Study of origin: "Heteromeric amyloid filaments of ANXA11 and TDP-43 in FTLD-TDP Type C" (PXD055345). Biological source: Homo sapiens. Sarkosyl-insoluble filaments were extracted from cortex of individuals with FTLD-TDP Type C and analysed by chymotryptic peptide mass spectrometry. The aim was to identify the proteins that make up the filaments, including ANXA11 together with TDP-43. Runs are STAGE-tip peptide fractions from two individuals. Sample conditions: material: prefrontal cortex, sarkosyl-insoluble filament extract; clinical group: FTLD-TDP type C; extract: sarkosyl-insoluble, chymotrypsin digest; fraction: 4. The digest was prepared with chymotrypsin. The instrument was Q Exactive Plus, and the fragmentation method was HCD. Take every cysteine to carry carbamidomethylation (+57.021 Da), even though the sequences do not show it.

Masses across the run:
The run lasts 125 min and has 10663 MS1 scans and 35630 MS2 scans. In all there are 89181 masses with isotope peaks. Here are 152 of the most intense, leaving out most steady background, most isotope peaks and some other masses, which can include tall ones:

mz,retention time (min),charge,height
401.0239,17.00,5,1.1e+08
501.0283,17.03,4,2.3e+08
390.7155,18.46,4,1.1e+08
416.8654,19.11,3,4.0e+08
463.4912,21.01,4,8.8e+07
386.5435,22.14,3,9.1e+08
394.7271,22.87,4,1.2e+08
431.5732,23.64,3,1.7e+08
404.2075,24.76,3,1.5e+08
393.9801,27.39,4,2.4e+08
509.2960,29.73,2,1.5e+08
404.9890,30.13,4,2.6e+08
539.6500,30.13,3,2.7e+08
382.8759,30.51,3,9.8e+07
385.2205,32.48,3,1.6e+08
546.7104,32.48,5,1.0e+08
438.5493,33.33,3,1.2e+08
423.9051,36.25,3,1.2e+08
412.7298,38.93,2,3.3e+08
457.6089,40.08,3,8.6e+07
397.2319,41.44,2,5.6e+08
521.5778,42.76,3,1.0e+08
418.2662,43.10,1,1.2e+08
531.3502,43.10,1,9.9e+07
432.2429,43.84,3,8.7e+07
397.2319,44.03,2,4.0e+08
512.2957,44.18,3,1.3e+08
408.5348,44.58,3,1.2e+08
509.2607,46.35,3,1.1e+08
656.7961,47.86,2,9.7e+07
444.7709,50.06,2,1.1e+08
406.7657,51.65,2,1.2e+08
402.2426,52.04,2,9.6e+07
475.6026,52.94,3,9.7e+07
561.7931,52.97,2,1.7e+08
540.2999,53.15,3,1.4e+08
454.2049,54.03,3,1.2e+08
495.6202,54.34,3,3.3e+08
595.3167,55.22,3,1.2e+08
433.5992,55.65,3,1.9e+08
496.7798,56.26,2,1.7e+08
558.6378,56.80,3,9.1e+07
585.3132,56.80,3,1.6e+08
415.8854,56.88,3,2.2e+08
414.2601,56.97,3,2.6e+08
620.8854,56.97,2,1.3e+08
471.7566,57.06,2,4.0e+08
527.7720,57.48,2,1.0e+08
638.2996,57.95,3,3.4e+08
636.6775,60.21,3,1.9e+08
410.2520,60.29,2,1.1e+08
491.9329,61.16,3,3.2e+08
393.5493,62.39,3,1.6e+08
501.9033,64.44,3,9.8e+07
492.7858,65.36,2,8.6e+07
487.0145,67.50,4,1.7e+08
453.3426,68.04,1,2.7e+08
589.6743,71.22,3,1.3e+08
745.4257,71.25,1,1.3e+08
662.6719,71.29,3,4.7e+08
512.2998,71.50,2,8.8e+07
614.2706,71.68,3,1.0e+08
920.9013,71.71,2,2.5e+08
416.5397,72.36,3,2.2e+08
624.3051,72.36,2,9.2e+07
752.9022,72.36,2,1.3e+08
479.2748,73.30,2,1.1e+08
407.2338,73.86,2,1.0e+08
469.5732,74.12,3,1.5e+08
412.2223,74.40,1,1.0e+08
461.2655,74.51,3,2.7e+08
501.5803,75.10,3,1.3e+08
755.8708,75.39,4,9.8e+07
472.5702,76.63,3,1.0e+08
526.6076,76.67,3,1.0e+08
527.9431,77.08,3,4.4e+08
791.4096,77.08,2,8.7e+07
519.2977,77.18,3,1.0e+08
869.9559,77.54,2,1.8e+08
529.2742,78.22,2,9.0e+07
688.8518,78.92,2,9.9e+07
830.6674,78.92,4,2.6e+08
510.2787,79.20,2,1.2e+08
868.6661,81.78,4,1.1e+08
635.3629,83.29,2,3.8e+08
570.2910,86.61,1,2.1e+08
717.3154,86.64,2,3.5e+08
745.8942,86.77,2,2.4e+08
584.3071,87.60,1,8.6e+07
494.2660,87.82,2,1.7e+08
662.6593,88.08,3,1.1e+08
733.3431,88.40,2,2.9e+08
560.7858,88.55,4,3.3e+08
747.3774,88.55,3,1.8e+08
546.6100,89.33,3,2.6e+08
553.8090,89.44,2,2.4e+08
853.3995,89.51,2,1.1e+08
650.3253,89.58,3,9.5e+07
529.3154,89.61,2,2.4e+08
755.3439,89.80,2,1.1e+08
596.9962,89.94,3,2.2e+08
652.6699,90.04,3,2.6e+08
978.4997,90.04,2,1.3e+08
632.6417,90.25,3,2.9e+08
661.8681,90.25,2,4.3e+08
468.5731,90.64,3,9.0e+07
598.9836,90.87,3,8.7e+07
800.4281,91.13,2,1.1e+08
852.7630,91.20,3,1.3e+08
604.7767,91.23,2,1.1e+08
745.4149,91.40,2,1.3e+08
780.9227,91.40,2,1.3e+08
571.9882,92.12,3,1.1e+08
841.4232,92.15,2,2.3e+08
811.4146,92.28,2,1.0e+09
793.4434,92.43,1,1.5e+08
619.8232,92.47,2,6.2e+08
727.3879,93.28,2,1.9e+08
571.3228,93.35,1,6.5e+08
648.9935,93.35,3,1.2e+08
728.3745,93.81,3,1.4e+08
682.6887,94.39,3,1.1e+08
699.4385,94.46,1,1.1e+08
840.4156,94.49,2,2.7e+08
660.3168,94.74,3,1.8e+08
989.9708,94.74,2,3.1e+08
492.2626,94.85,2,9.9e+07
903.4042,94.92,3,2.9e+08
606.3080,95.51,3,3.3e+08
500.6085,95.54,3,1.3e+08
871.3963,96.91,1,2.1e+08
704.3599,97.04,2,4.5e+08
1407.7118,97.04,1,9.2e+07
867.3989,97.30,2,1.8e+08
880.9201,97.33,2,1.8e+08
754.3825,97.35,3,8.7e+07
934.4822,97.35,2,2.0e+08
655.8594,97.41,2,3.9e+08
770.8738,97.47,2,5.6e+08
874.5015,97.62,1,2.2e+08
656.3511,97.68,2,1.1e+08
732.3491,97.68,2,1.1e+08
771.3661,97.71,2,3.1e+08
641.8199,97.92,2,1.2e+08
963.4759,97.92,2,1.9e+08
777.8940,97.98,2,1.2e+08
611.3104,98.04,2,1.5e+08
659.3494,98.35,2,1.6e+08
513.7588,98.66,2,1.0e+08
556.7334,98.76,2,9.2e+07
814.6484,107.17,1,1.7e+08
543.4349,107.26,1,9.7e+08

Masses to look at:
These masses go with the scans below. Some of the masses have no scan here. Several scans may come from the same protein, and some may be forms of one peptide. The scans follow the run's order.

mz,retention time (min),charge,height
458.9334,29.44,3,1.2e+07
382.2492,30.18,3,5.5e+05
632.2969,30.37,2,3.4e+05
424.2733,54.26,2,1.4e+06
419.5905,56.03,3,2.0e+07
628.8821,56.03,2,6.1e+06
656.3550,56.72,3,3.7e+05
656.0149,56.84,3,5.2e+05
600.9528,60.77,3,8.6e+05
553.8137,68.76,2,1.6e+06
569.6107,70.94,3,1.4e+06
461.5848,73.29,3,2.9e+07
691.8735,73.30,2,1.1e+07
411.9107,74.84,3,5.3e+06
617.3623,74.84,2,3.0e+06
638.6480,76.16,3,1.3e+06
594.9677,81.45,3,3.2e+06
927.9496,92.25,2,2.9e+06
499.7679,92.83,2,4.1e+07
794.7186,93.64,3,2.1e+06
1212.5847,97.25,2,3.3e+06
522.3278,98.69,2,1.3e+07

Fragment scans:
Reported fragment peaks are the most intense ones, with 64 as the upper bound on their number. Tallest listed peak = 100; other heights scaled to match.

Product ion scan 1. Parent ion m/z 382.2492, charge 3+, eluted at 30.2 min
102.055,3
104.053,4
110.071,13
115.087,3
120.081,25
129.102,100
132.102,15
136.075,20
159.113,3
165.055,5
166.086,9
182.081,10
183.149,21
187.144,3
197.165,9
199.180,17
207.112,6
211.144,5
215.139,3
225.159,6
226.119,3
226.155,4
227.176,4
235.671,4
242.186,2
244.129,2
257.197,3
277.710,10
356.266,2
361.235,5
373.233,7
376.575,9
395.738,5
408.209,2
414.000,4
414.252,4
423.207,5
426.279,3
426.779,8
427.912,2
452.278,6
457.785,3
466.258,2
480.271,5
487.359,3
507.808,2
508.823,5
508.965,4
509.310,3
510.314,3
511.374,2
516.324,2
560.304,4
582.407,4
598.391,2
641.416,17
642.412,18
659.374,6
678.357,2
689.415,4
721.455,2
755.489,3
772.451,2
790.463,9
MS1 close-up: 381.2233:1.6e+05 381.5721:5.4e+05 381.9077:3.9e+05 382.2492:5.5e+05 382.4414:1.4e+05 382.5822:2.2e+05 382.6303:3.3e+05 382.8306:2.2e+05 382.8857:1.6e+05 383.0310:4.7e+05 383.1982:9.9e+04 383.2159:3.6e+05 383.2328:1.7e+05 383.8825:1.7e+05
Peak assignments: 132.102: y1; 225.159: b2-NH3; 235.671: y4-NH3++; 242.186: b2; 376.575: precursor-NH3+++; 395.738: y7++; 452.278: y8++; 457.785: b8++; 487.359: y4; 508.823: y9++; 689.415: y6; 772.451: y7-H2O; 790.463: y7
Best candidate: KLITSDKKVL 0.90
From: Succinate--CoA ligase [ADP-forming] subunit beta, mitochondrial (SUCLA2, Q9P2R7)

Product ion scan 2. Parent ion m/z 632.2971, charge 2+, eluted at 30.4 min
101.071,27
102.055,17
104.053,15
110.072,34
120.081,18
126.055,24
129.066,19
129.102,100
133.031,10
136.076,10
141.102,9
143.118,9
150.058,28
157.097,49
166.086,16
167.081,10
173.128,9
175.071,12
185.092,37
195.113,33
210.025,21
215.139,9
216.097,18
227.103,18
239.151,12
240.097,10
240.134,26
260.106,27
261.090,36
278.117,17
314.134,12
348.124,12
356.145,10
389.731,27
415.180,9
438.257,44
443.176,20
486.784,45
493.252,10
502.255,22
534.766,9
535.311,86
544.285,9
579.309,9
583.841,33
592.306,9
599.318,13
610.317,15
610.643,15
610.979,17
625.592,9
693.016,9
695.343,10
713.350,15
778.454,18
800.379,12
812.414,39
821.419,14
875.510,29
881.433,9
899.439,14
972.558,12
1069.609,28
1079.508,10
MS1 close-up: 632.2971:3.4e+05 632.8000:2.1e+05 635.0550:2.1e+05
Peak assignments: 101.071: immonium Q; 102.055: immonium E; 104.053: immonium M; 150.058: y1; 157.097: a2; 167.081: b2-H2O; 185.092: b2; 260.106: y2-H2O; 261.090: y2-NH3; 278.117: y2; 314.134: b3; 348.124: y3-NH3; 356.145: internal-PEE; 415.180: a4; 443.176: b4; 695.343: b7-H2O; 713.350: b7; 812.414: b8; 821.419: y8; 881.433: b9-H2O; 899.439: b9; 1079.508: y10
Best candidate: SPEEAKAVSSQM 0.99
From: Succinate--CoA ligase [ADP-forming] subunit beta, mitochondrial (SUCLA2, Q9P2R7)

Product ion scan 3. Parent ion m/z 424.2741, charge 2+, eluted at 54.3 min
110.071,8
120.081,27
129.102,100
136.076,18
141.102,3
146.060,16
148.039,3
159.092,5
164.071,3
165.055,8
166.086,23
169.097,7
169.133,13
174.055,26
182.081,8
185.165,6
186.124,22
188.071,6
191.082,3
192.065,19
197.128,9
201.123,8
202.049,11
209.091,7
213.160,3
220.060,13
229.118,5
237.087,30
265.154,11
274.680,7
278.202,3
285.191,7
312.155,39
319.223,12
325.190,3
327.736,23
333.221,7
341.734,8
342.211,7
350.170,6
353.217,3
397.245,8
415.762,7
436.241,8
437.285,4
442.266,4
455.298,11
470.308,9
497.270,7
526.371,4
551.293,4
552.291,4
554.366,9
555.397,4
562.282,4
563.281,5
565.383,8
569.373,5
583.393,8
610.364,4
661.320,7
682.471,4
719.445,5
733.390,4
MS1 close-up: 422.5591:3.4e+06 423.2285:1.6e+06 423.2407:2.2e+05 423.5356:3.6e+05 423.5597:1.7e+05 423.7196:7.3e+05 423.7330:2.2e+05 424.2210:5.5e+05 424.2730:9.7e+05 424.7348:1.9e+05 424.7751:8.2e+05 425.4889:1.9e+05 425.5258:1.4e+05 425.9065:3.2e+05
Peak assignments: 120.081: immonium F; 166.086: y1; 169.097: b2-NH3; 186.124: b2; 265.154: y2; 285.191: internal-GVK; 325.190: b4-NH3; 333.221: b7-NH3++; 341.734: b7++; 342.211: b4; 415.762: precursor-NH3++; 470.308: b5; 555.397: a6; 565.383: b6-H2O; 583.393: b6; 719.445: y7
Best candidate: KGGVKIVF 0.99
From: Succinate--CoA ligase [ADP-forming] subunit beta, mitochondrial (SUCLA2, Q9P2R7)

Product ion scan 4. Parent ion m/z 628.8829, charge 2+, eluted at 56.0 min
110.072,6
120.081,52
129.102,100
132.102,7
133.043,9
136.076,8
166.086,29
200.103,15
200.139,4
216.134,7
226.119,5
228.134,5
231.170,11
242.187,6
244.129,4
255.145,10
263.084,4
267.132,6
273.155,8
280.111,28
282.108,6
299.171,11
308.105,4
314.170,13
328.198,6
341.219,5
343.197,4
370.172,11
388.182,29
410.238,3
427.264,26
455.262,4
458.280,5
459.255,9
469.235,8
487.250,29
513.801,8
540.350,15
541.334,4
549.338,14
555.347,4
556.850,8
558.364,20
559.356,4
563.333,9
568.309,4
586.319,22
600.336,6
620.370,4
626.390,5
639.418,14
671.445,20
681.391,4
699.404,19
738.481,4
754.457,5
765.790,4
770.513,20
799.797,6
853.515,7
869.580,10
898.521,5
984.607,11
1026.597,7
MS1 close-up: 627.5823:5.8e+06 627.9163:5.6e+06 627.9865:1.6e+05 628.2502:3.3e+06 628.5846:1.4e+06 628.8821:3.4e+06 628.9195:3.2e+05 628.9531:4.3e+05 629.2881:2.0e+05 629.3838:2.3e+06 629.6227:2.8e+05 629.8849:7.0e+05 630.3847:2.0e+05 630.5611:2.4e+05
Peak assignments: 132.102: y1; 231.170: y2; 255.145: b3-H2O; 273.155: b3; 299.171: internal-AQV; 314.170: internal-DVV; 328.198: internal-KAQ; 341.219: y3-H2O; 343.197: internal-KDV; 370.172: b4-H2O; 388.182: b4; 427.264: internal-KAQV; 459.255: a5; 469.235: b5-H2O; 487.250: b5; 513.801: b10++; 541.334: y5-NH3; 556.850: y10++; 558.364: y5; 563.333: b11++; 568.309: b6-H2O; 586.319: b6; 620.370: precursor-NH3++; 671.445: y6; 681.391: b7-H2O; 699.404: b7; 770.513: y7; 869.580: y8; 984.607: y9; 1026.597: b10
Best candidate: GSKDVVIKAQVL 0.99
From: Succinate--CoA ligase [ADP-forming] subunit beta, mitochondrial (SUCLA2, Q9P2R7)

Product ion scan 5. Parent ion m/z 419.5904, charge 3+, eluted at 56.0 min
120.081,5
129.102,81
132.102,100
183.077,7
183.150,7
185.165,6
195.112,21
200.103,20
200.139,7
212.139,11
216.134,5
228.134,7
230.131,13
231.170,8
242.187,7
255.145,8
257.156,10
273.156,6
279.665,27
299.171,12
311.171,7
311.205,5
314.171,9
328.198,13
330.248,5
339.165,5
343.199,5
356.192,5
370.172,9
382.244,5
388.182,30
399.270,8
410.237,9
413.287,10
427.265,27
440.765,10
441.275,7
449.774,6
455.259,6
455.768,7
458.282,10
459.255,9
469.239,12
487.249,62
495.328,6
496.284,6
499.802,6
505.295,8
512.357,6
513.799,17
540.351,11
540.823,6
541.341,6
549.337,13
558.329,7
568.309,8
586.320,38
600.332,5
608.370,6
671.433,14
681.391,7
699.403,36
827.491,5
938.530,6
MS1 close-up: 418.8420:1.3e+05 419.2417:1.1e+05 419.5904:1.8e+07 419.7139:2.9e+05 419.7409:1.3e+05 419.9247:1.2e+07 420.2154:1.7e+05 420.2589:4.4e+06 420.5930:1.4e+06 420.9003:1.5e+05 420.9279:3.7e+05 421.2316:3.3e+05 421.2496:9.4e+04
Same neutral mass as scan 4, at another charge and at about the same time. Shared peaks include scan 4's b3, b4, b5, b6, b7, b10++, y1 and y2.
Peak assignments: 132.102: y1; 200.103: internal-AQ; 200.139: internal-KA; 216.134: internal-SK; 228.134: internal-QV; 231.170: y2; 242.187: internal-IK; 255.145: b3-H2O; 273.156: b3; 299.171: internal-AQV; 314.171: internal-DVV; 328.198: internal-KAQ; 343.199: internal-KDV; 370.172: b4-H2O; 388.182: b4; 427.265: internal-KAQV; 440.765: b9-H2O++; 449.774: b9++; 459.255: a5; 469.239: b5-H2O; 487.249: b5; 513.799: b10++; 568.309: b6-H2O; 586.320: b6; 681.391: b7-H2O; 699.403: b7; 827.491: b8
Best candidate: GSKDVVIKAQVL 0.99
From: Succinate--CoA ligase [ADP-forming] subunit beta, mitochondrial (SUCLA2, Q9P2R7)

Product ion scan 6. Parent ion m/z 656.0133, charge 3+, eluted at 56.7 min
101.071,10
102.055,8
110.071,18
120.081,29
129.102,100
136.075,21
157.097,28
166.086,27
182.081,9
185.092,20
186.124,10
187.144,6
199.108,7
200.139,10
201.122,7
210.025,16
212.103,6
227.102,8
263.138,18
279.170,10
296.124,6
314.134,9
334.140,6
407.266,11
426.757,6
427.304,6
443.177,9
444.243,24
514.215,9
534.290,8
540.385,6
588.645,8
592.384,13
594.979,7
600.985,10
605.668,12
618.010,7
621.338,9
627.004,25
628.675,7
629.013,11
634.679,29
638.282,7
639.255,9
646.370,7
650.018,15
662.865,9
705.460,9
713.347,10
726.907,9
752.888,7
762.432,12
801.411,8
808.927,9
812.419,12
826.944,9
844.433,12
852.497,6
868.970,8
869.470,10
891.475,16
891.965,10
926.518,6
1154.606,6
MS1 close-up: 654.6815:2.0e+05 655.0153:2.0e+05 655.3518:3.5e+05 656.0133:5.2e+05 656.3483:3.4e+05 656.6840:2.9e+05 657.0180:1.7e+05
Compared with scan 2, the neutral mass is about 702.44 Da heavier. The peaks in common include that scan's b2, b3, b4, b7 and b8. Shifted by that mass: scan 2's y1 to 852.497 (y7 here).
Peak assignments: 101.071: immonium Q; 102.055: immonium E; 120.081: immonium F; 157.097: a2; 166.086: y1; 185.092: b2; 279.170: y2; 296.124: b3-H2O; 314.134: b3; 407.266: y3; 426.757: y7++; 427.304: internal-IGKK; 443.177: b4; 514.215: b5; 534.290: y9++; 592.384: y5; 627.004: y17+++; 634.679: precursor-CH4SO+++; 650.018: precursor-H2O+++; 662.865: y12++; 705.460: y6; 713.347: b7; 726.907: y13++; 762.432: y14++; 812.419: b8; 826.944: y15++; 844.433: b16++; 852.497: y7; 891.475: y16++; 891.965: b17-H2O++; 1154.606: y10
Best candidate: SPEEAKAVSSQM[Oxidation]IGKKLF 0.99
From: Succinate--CoA ligase [ADP-forming] subunit beta, mitochondrial (SUCLA2, Q9P2R7)

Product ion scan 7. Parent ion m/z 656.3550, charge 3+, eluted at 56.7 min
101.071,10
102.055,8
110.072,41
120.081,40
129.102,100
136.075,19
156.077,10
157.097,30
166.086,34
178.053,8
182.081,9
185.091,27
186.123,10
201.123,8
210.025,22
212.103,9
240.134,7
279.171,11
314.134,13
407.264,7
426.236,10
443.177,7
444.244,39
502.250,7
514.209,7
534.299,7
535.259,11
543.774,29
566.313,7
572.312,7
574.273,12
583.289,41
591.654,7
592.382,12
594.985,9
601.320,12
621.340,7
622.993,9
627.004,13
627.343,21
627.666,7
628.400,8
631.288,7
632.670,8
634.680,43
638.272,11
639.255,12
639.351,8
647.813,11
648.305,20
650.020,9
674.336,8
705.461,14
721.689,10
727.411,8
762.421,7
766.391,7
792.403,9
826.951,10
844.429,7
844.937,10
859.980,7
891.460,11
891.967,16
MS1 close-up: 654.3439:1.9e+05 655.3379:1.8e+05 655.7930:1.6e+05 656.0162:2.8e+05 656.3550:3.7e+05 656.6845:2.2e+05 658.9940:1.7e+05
Peak assignments: 101.071: immonium Q; 102.055: immonium E; 120.081: immonium F; 157.097: a2; 166.086: y1; 185.091: b2; 279.171: y2; 314.134: b3; 407.264: y3; 443.177: b4; 514.209: b5; 534.299: y9++; 592.382: y5; 627.004: y17+++; 627.343: y11++; 631.288: b12++; 634.680: precursor-CH4SO+++; 650.020: precursor-H2O+++; 705.461: y6; 762.421: y14++; 826.951: y15++; 844.429: b16++; 844.937: b16++ 13C; 891.460: y16++; 891.967: b17-H2O++
Best candidate: SPEEAKAVSSQM[Oxidation]IGKKLF as its M+1 isotope 0.90
From: Succinate--CoA ligase [ADP-forming] subunit beta, mitochondrial (SUCLA2, Q9P2R7)

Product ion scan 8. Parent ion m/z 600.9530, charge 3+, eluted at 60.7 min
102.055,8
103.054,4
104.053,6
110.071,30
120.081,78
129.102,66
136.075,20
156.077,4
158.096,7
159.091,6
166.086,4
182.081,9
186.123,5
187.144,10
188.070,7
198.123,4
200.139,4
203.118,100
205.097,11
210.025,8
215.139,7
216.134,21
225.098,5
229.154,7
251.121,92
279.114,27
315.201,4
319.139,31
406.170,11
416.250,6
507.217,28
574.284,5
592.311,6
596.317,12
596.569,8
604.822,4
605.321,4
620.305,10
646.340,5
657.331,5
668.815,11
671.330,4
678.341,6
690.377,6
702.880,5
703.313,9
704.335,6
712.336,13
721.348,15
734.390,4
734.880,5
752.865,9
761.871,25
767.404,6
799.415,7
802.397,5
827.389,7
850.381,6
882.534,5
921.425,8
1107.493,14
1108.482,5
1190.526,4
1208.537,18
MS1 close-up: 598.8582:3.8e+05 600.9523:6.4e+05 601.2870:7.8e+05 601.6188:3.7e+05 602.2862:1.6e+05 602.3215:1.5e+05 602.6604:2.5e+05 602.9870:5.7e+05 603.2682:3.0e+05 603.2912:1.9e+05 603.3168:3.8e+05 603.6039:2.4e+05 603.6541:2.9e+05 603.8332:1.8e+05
Peak assignments: 102.055: immonium E; 104.053: immonium M; 110.071: immonium H; 120.081: immonium F; 136.075: immonium Y; 182.081: y1; 187.144: internal-TI-CO; 198.123: internal-SK-H2O; 215.139: internal-TI; 216.134: internal-SK; 225.098: internal-SH; 251.121: a2; 279.114: b2; 315.201: internal-VSK; 319.139: y2; 406.170: y3; 416.250: internal-VSKT; 507.217: y4; 620.305: y5; 668.815: y12++; 712.336: y13++; 721.348: y6; 752.865: y14-H2O++; 761.871: y14++; 827.389: y15++; 850.381: y7; 921.425: y8; 1107.493: y10; 1190.526: y11-H2O; 1208.537: y11
Best candidate: FMVSKTGEAETITSHY 0.99
From: ER lumen protein-retaining receptor 1 (KDELR1, P24390)

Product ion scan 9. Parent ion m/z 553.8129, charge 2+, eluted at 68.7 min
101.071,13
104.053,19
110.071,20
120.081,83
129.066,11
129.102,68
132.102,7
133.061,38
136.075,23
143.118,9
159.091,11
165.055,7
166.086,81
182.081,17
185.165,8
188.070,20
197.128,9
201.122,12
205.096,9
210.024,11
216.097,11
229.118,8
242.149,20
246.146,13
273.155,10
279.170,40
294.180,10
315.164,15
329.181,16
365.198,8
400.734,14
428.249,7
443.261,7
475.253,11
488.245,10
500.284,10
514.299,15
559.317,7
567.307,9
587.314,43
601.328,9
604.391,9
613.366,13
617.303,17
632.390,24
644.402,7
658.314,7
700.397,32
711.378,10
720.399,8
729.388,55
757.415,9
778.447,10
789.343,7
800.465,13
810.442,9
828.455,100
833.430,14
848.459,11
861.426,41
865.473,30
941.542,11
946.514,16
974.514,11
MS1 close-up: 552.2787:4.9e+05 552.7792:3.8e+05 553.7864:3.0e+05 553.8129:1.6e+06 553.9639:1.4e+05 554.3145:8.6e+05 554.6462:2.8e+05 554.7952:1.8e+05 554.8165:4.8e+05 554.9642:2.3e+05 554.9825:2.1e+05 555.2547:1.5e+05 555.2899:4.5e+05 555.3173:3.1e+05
Peak assignments: 101.071: a2; 120.081: immonium F; 129.066: b2; 166.086: y1; 201.122: internal-IS; 216.097: internal-SQ; 242.149: b3; 273.155: internal-SGK; 279.170: y2; 315.164: internal-SQV; 329.181: b4; 365.198: b8++; 428.249: internal-SQVL; 443.261: internal-KSQV; 514.299: b6; 601.328: b7; 711.378: b8-H2O; 729.388: b8; 778.447: y7; 800.465: a9; 810.442: b9-H2O; 828.455: b9; 848.459: y8-NH3; 865.473: y8; 941.542: b10
Best candidate: AGISGKSQVLF 0.99
From: ER lumen protein-retaining receptor 1 (KDELR1, P24390)

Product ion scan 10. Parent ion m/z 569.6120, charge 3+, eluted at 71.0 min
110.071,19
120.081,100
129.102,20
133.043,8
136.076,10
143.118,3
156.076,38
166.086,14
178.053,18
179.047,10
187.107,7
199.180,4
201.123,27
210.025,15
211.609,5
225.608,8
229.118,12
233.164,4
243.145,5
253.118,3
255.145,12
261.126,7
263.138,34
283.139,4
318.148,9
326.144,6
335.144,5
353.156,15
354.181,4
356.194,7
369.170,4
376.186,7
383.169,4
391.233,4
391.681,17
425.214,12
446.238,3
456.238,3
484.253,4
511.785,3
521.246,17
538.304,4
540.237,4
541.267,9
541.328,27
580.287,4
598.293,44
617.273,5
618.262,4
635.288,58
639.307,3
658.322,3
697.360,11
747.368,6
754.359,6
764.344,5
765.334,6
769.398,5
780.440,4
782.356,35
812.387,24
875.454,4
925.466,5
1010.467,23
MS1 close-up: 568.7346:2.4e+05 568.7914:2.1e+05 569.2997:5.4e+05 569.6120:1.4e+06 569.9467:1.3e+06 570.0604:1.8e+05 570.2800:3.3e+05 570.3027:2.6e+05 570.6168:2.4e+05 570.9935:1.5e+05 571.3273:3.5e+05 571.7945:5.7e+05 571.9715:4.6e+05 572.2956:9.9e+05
Peak assignments: 110.071: immonium H; 120.081: immonium F; 156.076: y1; 201.123: internal-TV; 225.608: b5++; 229.118: internal-LD; 255.145: y2; 261.126: b6++; 283.139: internal-PAN; 318.148: b7++; 335.144: b4-H2O; 353.156: b4; 356.194: y3; 376.186: internal-FLD; 383.169: b8-NH3++; 391.681: b8++; 446.238: internal-ANFL; 484.253: y5; 521.246: b6; 541.267: y6; 580.287: y7-H2O; 598.293: y7; 617.273: b7-H2O; 618.262: b7-NH3; 635.288: b7; 658.322: internal-PANFLD; 697.360: y8; 754.359: a8; 764.344: b8-H2O; 765.334: b8-NH3; 782.356: b8; 812.387: y9; 925.466: y10; 1010.467: b10
Best candidate: HGGTPANFLDVGGGATVH 0.99
From: Succinate--CoA ligase [ADP-forming] subunit beta, mitochondrial (SUCLA2, Q9P2R7)

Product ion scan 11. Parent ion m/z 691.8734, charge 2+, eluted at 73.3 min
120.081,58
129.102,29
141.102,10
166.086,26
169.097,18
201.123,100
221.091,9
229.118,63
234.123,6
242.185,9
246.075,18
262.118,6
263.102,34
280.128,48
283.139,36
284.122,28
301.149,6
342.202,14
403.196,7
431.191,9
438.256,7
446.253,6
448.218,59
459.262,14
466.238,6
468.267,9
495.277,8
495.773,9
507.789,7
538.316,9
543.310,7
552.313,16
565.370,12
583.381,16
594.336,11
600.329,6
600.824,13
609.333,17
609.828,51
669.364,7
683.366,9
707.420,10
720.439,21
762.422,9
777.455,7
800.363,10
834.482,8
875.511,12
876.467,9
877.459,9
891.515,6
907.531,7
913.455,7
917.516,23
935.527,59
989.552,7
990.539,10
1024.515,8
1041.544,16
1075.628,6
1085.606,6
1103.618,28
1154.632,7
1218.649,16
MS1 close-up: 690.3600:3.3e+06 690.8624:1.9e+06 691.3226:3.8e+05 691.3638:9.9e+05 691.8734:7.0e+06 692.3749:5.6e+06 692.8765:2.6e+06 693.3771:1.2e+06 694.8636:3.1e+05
Peak assignments: 120.081: immonium F; 141.102: internal-PA-CO; 166.086: y1; 169.097: internal-PA; 201.123: a2; 229.118: b2; 242.185: internal-IK; 262.118: y2-H2O; 263.102: y2-NH3; 280.128: y2; 283.139: internal-PAN; 342.202: b3; 431.191: y4-NH3; 448.218: y4; 459.262: b9-H2O++; 468.267: b9++; 507.789: b10-H2O++; 543.310: b11-H2O++; 552.313: b11++; 565.370: b5-H2O; 583.381: b5; 600.329: b12-H2O++; 600.824: b12-NH3++; 609.333: b12++; 683.366: precursor-NH3++; 720.439: b6; 777.455: b7; 800.363: y8; 834.482: b8; 907.531: a9; 913.455: y9; 917.516: b9-H2O; 935.527: b9; 1024.515: y10-NH3; 1041.544: y10; 1075.628: a11; 1085.606: b11-H2O; 1103.618: b11; 1154.632: y11
Best candidate: DIIKLHGGTPANF 0.99
From: Succinate--CoA ligase [ADP-forming] subunit beta, mitochondrial (SUCLA2, Q9P2R7)

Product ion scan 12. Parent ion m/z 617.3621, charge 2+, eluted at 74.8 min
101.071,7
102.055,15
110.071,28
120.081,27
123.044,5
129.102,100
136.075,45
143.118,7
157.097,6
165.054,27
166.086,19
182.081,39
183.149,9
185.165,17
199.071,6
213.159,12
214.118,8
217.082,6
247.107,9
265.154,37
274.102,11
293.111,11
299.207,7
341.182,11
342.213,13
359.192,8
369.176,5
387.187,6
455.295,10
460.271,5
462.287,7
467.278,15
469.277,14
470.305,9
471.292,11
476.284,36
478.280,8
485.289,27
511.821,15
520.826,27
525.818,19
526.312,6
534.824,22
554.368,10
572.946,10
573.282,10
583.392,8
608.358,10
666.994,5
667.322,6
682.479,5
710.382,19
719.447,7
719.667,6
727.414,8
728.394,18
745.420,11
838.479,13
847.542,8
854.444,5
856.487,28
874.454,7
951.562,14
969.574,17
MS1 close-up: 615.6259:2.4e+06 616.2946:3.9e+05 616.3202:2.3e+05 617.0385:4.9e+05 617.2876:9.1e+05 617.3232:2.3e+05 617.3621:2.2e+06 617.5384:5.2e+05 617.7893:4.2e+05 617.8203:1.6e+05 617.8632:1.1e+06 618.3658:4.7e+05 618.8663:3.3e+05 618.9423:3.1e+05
Against scan 3, the neutral mass is about 386.18 Da heavier. Shared peaks include scan 3's y1, y2 and y7. Shifted by that mass, divided by the ion's charge: that scan's b4 to 728.394 (b8 here), b5 to 856.487 (b9 here), b6 to 969.574 (b10 here), b7++ to 534.824 (b11++ here).
Peak assignments: 102.055: a1; 120.081: immonium F; 166.086: y1; 199.071: b2-H2O; 214.118: internal-GGV; 217.082: b2; 265.154: y2; 274.102: b3; 299.207: internal-GLK; 342.213: internal-KGGV; 359.192: a4; 369.176: b4-H2O; 387.187: b4; 476.284: b10-H2O++; 485.289: b10++; 525.818: b11-H2O++; 526.312: b11-NH3++; 534.824: b11++; 608.358: precursor-H2O++; 710.382: b8-H2O; 719.447: y7; 728.394: b8; 838.479: b9-H2O; 847.542: y8; 856.487: b9; 951.562: b10-H2O; 969.574: b10
Best candidate: ESGLKGGVKIVF 0.99
From: Succinate--CoA ligase [ADP-forming] subunit beta, mitochondrial (SUCLA2, Q9P2R7)

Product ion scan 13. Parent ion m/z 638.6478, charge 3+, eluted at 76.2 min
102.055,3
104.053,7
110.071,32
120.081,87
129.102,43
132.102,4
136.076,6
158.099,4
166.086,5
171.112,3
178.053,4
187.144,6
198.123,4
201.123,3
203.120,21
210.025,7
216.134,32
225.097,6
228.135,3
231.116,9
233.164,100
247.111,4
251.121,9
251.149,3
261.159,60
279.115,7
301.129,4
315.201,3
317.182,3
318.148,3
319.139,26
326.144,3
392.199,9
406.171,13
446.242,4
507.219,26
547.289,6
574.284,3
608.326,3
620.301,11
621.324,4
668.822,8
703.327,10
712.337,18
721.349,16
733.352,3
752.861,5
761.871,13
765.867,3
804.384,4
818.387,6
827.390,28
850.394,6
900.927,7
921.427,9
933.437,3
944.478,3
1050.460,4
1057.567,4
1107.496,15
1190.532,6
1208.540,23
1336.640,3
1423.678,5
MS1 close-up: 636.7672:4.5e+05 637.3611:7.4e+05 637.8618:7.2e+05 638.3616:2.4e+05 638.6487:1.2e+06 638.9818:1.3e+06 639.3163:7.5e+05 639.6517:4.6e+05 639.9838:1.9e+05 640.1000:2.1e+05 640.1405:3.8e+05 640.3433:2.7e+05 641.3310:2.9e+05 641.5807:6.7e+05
Against scan 8, the neutral mass is about 113.08 Da heavier. The peaks in common include scan 8's y7, y8, y10, y11, y12++, y13++, y14++ and y15++. Shifted by that mass: that scan's b2 to 392.199 (b3 here).
Peak assignments: 102.055: immonium E; 104.053: immonium M; 110.071: immonium H; 120.081: immonium F; 136.076: immonium Y; 198.123: internal-SK-H2O; 203.120: internal-MV-CO; 216.134: internal-SK; 225.097: internal-SH; 231.116: internal-MV; 233.164: a2; 251.121: internal-FM-CO; 261.159: b2; 279.115: internal-FM; 301.129: y2-H2O; 315.201: internal-VSK; 317.182: internal-SKT; 318.148: internal-MVS; 319.139: y2; 326.144: internal-TSH; 392.199: b3; 406.171: y3; 446.242: internal-MVSK; 507.219: y4; 620.301: y5; 668.822: y12++; 712.337: y13++; 721.349: y6; 752.861: y14-H2O++; 761.871: y14++; 818.387: y15-H2O++; 827.390: y15++; 850.394: y7; 900.927: y16++; 921.427: y8; 1050.460: y9; 1107.496: y10; 1190.532: y11-H2O; 1208.540: y11; 1336.640: y12; 1423.678: y13
Best candidate: LFMVSKTGEAETITSHY 0.99
From: ER lumen protein-retaining receptor 1 (KDELR1, P24390)

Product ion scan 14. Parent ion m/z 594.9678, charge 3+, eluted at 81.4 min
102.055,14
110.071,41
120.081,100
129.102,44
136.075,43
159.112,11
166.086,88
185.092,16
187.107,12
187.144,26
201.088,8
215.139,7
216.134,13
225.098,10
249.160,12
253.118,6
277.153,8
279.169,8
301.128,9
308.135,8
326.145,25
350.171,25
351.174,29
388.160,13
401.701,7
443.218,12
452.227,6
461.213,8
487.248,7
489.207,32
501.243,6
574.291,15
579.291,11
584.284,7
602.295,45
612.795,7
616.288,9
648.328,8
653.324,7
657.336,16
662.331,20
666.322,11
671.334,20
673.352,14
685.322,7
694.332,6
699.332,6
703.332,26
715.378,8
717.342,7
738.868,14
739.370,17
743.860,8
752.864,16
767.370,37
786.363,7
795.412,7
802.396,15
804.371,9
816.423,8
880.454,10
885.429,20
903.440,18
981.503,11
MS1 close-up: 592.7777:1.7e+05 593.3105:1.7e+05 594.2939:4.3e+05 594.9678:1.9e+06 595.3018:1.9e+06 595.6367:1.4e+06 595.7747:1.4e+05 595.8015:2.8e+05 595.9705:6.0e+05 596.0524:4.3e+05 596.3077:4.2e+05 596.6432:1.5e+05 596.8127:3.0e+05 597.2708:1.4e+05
Peak assignments: 102.055: immonium E; 110.071: immonium H; 120.081: immonium F; 136.075: immonium Y; 159.112: a2; 166.086: y1; 187.107: b2; 187.144: internal-TI-CO; 201.088: internal-EA; 215.139: internal-TI; 216.134: internal-SK; 225.098: internal-SH; 249.160: internal-YL-CO; 277.153: internal-YL; 279.169: y2; 301.128: internal-HY; 308.135: internal-TSH-H2O; 326.145: internal-TSH; 388.160: internal-SHY; 401.701: b8++; 443.218: b9-H2O++; 452.227: b9++; 489.207: internal-TSHY; 501.243: internal-SHYL; 579.291: y4; 662.331: b13-H2O++; 666.322: y5; 671.334: b13++; 673.352: b7; 743.860: b14-H2O++; 752.864: b14++; 767.370: y6; 802.396: b8; 880.454: y7; 885.429: b9-H2O; 903.440: b9; 981.503: y8
Best candidate: VSKTGEAETITSHYLF 0.99
From: ER lumen protein-retaining receptor 1 (KDELR1, P24390)

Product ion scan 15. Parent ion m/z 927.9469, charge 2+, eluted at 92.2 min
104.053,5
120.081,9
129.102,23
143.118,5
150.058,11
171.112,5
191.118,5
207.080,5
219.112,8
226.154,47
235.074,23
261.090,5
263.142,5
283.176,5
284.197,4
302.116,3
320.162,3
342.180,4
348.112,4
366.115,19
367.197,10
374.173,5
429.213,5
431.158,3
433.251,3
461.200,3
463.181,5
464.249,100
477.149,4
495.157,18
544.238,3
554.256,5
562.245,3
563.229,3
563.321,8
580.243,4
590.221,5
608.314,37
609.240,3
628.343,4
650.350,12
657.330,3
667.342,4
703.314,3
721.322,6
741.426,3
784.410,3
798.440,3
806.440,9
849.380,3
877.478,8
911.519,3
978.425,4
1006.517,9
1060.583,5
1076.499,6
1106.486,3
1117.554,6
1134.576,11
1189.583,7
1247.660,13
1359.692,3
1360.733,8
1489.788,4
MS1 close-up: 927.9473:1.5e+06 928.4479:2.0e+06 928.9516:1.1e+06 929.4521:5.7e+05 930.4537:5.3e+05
Peak assignments: 104.053: immonium M; 207.080: a2; 226.154: internal-PK; 235.074: b2; 261.090: internal-ME; 283.176: internal-PKG; 302.116: b3-CH4SO; 366.115: b3; 367.197: y3; 374.173: internal-MEL; 431.158: b4-CH4SO; 464.249: y4; 477.149: b4-H2O; 495.157: b4; 563.321: y5; 650.350: y6; 657.330: b6-CH4SO; 703.314: b6-H2O; 721.322: b6; 806.440: y8; 849.380: b7; 877.478: y9; 978.425: b8; 1006.517: y10; 1106.486: b10; 1117.554: y11-NH3; 1134.576: y11; 1247.660: y12; 1360.733: y13; 1489.788: y14
Best candidate: M[Oxidation]SMELLQEAGVSVPKGY 0.95
From: Succinate--CoA ligase [ADP-forming] subunit beta, mitochondrial (SUCLA2, Q9P2R7)

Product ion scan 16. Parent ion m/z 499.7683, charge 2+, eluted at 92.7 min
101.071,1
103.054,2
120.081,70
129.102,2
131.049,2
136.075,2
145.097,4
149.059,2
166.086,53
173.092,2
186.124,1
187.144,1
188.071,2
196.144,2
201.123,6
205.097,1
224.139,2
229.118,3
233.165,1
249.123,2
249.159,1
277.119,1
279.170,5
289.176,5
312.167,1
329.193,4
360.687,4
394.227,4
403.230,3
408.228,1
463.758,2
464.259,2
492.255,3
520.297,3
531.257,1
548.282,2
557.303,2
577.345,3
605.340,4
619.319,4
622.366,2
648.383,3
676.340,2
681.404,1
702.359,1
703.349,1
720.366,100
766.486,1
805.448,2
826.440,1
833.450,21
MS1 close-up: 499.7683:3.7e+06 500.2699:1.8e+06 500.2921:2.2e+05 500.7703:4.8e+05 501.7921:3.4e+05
Peak assignments: 120.081: immonium F; 136.075: immonium Y; 145.097: a2; 166.086: y1; 173.092: b2; 201.123: internal-LD-CO; 229.118: internal-LD; 279.170: y2; 312.167: b3-NH3; 329.193: b3; 360.687: b6++; 408.228: b7-H2O++; 464.259: a4; 492.255: b4; 548.282: internal-RYLD; 577.345: a5; 605.340: b5; 702.359: b6-H2O; 720.366: b6; 826.440: y6; 833.450: b7
Best candidate: TARYLDLF 0.99
From: ER lumen protein-retaining receptor 1 (KDELR1, P24390)

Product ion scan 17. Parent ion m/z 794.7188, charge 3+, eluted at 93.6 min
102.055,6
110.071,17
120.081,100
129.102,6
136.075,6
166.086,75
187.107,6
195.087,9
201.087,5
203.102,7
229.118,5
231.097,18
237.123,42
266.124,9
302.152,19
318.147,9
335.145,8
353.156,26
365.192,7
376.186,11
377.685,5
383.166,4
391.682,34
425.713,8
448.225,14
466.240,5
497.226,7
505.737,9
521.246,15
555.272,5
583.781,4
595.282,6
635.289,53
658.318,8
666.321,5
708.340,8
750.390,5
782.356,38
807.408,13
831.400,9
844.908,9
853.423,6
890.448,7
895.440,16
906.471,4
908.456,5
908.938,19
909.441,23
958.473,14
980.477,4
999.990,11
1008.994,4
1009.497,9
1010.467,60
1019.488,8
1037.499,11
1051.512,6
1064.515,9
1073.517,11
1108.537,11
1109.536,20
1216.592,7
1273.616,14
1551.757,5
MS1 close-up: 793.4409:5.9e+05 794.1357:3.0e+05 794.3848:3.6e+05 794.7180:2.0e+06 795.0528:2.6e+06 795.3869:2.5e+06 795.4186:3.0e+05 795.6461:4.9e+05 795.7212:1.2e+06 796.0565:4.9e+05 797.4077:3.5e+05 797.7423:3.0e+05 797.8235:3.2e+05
Relative to scan 10, the neutral mass is about 675.32 Da heavier. Shared peaks include that scan's b4, b6, b7, b7++, b8, b8++ and b10. Moved by the same mass: scan 10's y1 to 831.400 (y7 here), y6 to 1216.592 (y12 here), y7 to 1273.616 (y13 here).
Peak assignments: 102.055: immonium E; 110.071: immonium H; 120.081: immonium F; 166.086: y1; 195.087: b2; 201.087: internal-EA; 203.102: internal-TE-CO; 229.118: internal-LD; 231.097: internal-TE; 237.123: y2; 266.124: internal-HQ; 318.147: b7++; 335.145: b4-H2O; 353.156: b4; 365.192: internal-VHQ; 376.186: internal-FLD; 383.166: b8-NH3++; 391.682: b8++; 448.225: b9++; 466.240: internal-TVHQ; 497.226: b10-NH3++; 505.737: b10++; 521.246: b6; 555.272: b11++; 583.781: b12++; 635.289: b7; 658.318: internal-PANFLD; 782.356: b8; 831.400: y7; 844.908: b18++; 895.440: b9; 908.938: b19++; 909.441: b19++ 13C; 958.473: b20++; 999.990: b21-H2O++; 1008.994: b21++; 1009.497: b21++ 13C; 1010.467: b10; 1064.515: b22-H2O++; 1073.517: b22++; 1109.536: b11; 1216.592: y12; 1273.616: y13; 1551.757: b17
Best candidate: HGGTPANFLDVGGGATVHQVTEAF 0.99
From: Succinate--CoA ligase [ADP-forming] subunit beta, mitochondrial (SUCLA2, Q9P2R7)

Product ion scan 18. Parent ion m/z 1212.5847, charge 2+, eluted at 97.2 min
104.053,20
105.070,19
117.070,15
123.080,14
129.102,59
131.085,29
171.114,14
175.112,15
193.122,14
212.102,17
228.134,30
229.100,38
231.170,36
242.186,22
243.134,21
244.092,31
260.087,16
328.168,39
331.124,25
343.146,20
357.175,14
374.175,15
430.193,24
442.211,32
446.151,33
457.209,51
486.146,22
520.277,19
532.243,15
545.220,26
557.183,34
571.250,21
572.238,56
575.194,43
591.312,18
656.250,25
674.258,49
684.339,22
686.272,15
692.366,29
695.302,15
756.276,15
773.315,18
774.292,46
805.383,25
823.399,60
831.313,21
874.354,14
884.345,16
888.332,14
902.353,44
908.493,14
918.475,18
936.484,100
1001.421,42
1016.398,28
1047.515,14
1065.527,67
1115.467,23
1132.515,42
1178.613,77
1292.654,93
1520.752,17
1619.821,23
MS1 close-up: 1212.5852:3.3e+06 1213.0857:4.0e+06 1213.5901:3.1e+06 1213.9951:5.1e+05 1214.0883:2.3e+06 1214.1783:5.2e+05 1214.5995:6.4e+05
Peak assignments: 104.053: immonium M; 228.134: internal-GAV; 231.170: y2; 242.186: b2; 244.092: internal-DGA; 260.087: internal-SDG; 328.168: internal-PMV; 331.124: internal-SDGA; 357.175: internal-EIN; 374.175: internal-MIE; 442.211: internal-NPMV; 457.209: internal-PMVE; 520.277: b4; 572.238: internal-PMVED; 591.312: b5; 692.366: b6; 805.383: b7-H2O; 823.399: b7; 908.493: a8; 918.475: b8-H2O; 936.484: b8; 1047.515: b9-H2O; 1065.527: b9; 1132.515: y11; 1178.613: b10; 1292.654: b11; 1520.752: b13; 1619.821: b14
Best candidate: LKYDATMIEINPMVEDSDGAVL 0.99
From: Succinate--CoA ligase [ADP-forming] subunit beta, mitochondrial (SUCLA2, Q9P2R7)

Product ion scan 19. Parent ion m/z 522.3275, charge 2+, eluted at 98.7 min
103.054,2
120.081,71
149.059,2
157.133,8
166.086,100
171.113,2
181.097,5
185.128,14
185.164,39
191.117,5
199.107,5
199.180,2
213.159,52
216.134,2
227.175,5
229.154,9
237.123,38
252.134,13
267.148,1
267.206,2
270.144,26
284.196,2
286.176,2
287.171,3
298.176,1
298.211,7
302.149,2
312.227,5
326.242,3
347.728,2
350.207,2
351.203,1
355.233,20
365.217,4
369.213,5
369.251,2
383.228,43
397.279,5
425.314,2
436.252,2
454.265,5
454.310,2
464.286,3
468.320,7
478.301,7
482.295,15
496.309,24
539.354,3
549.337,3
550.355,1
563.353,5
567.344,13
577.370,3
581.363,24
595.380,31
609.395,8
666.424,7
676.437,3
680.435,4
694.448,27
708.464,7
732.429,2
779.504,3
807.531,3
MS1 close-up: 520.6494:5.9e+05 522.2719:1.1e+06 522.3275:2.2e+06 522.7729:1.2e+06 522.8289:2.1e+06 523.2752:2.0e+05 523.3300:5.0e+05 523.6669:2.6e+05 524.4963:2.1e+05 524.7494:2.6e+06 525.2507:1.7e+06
Peak assignments: 120.081: immonium F; 157.133: internal-AI-CO; 166.086: y1; 171.113: internal-PT-CO; 181.097: internal-PT-H2O; 185.128: internal-AI; 185.164: a2; 199.107: internal-PT; 199.180: internal-IL-CO; 213.159: b2; 227.175: internal-IL; 237.123: y2; 252.134: internal-PTA-H2O; 270.144: internal-PTA; 286.176: internal-TAI; 298.176: internal-VPT; 298.211: internal-AIL; 312.227: b3; 350.207: y3; 369.213: internal-VPTA; 369.251: internal-AILA; 383.228: internal-PTAI; 496.309: internal-PTAIL; 563.353: b6-H2O; 567.344: internal-PTAILA; 581.363: b6; 676.437: b7-H2O; 694.448: b7; 732.429: y7; 807.531: b8
Best candidate: LVVPTAILAF 0.95
From: ER lumen protein-retaining receptor 1 (KDELR1, P24390)

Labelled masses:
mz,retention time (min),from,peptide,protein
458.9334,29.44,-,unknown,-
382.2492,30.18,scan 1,KLITSDKKVL,SUCLA2
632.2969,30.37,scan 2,SPEEAKAVSSQM,SUCLA2
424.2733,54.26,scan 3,KGGVKIVF,SUCLA2
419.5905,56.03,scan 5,GSKDVVIKAQVL,SUCLA2
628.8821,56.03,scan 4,GSKDVVIKAQVL,SUCLA2
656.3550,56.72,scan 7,SPEEAKAVSSQM[Oxidation]IGKKLF as its M+1 isotope,SUCLA2
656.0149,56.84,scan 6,SPEEAKAVSSQM[Oxidation]IGKKLF,SUCLA2
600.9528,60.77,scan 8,FMVSKTGEAETITSHY,KDELR1
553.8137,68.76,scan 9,AGISGKSQVLF,KDELR1
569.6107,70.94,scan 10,HGGTPANFLDVGGGATVH,SUCLA2
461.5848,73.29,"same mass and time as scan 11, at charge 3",DIIKLHGGTPANF,SUCLA2
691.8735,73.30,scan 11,DIIKLHGGTPANF,SUCLA2
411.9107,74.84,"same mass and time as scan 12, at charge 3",ESGLKGGVKIVF,SUCLA2
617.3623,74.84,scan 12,ESGLKGGVKIVF,SUCLA2
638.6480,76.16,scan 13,LFMVSKTGEAETITSHY,KDELR1
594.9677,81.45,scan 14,VSKTGEAETITSHYLF,KDELR1
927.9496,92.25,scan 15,M[Oxidation]SMELLQEAGVSVPKGY,SUCLA2
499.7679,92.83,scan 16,TARYLDLF,KDELR1
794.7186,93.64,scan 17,HGGTPANFLDVGGGATVHQVTEAF,SUCLA2
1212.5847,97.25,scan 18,LKYDATMIEINPMVEDSDGAVL,SUCLA2
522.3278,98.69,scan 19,LVVPTAILAF,KDELR1

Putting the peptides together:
- Scans 1, 2, 3, 4, 5, 6, 7, 10, 11, 12, 15, 17 and 18: 11 peptides of Succinate--CoA ligase [ADP-forming] subunit beta, mitochondrial (SUCLA2, Q9P2R7). These scans cover residues 59-75, 91-102, 112-141, 248-269 and 333-371 of its 463 residues.
- Scans 8, 9, 13, 14, 16 and 19: 6 peptides of ER lumen protein-retaining receptor 1 (KDELR1, P24390). These scans cover residues 30-40, 45-52, 98-107 and 135-153 of its 212 residues.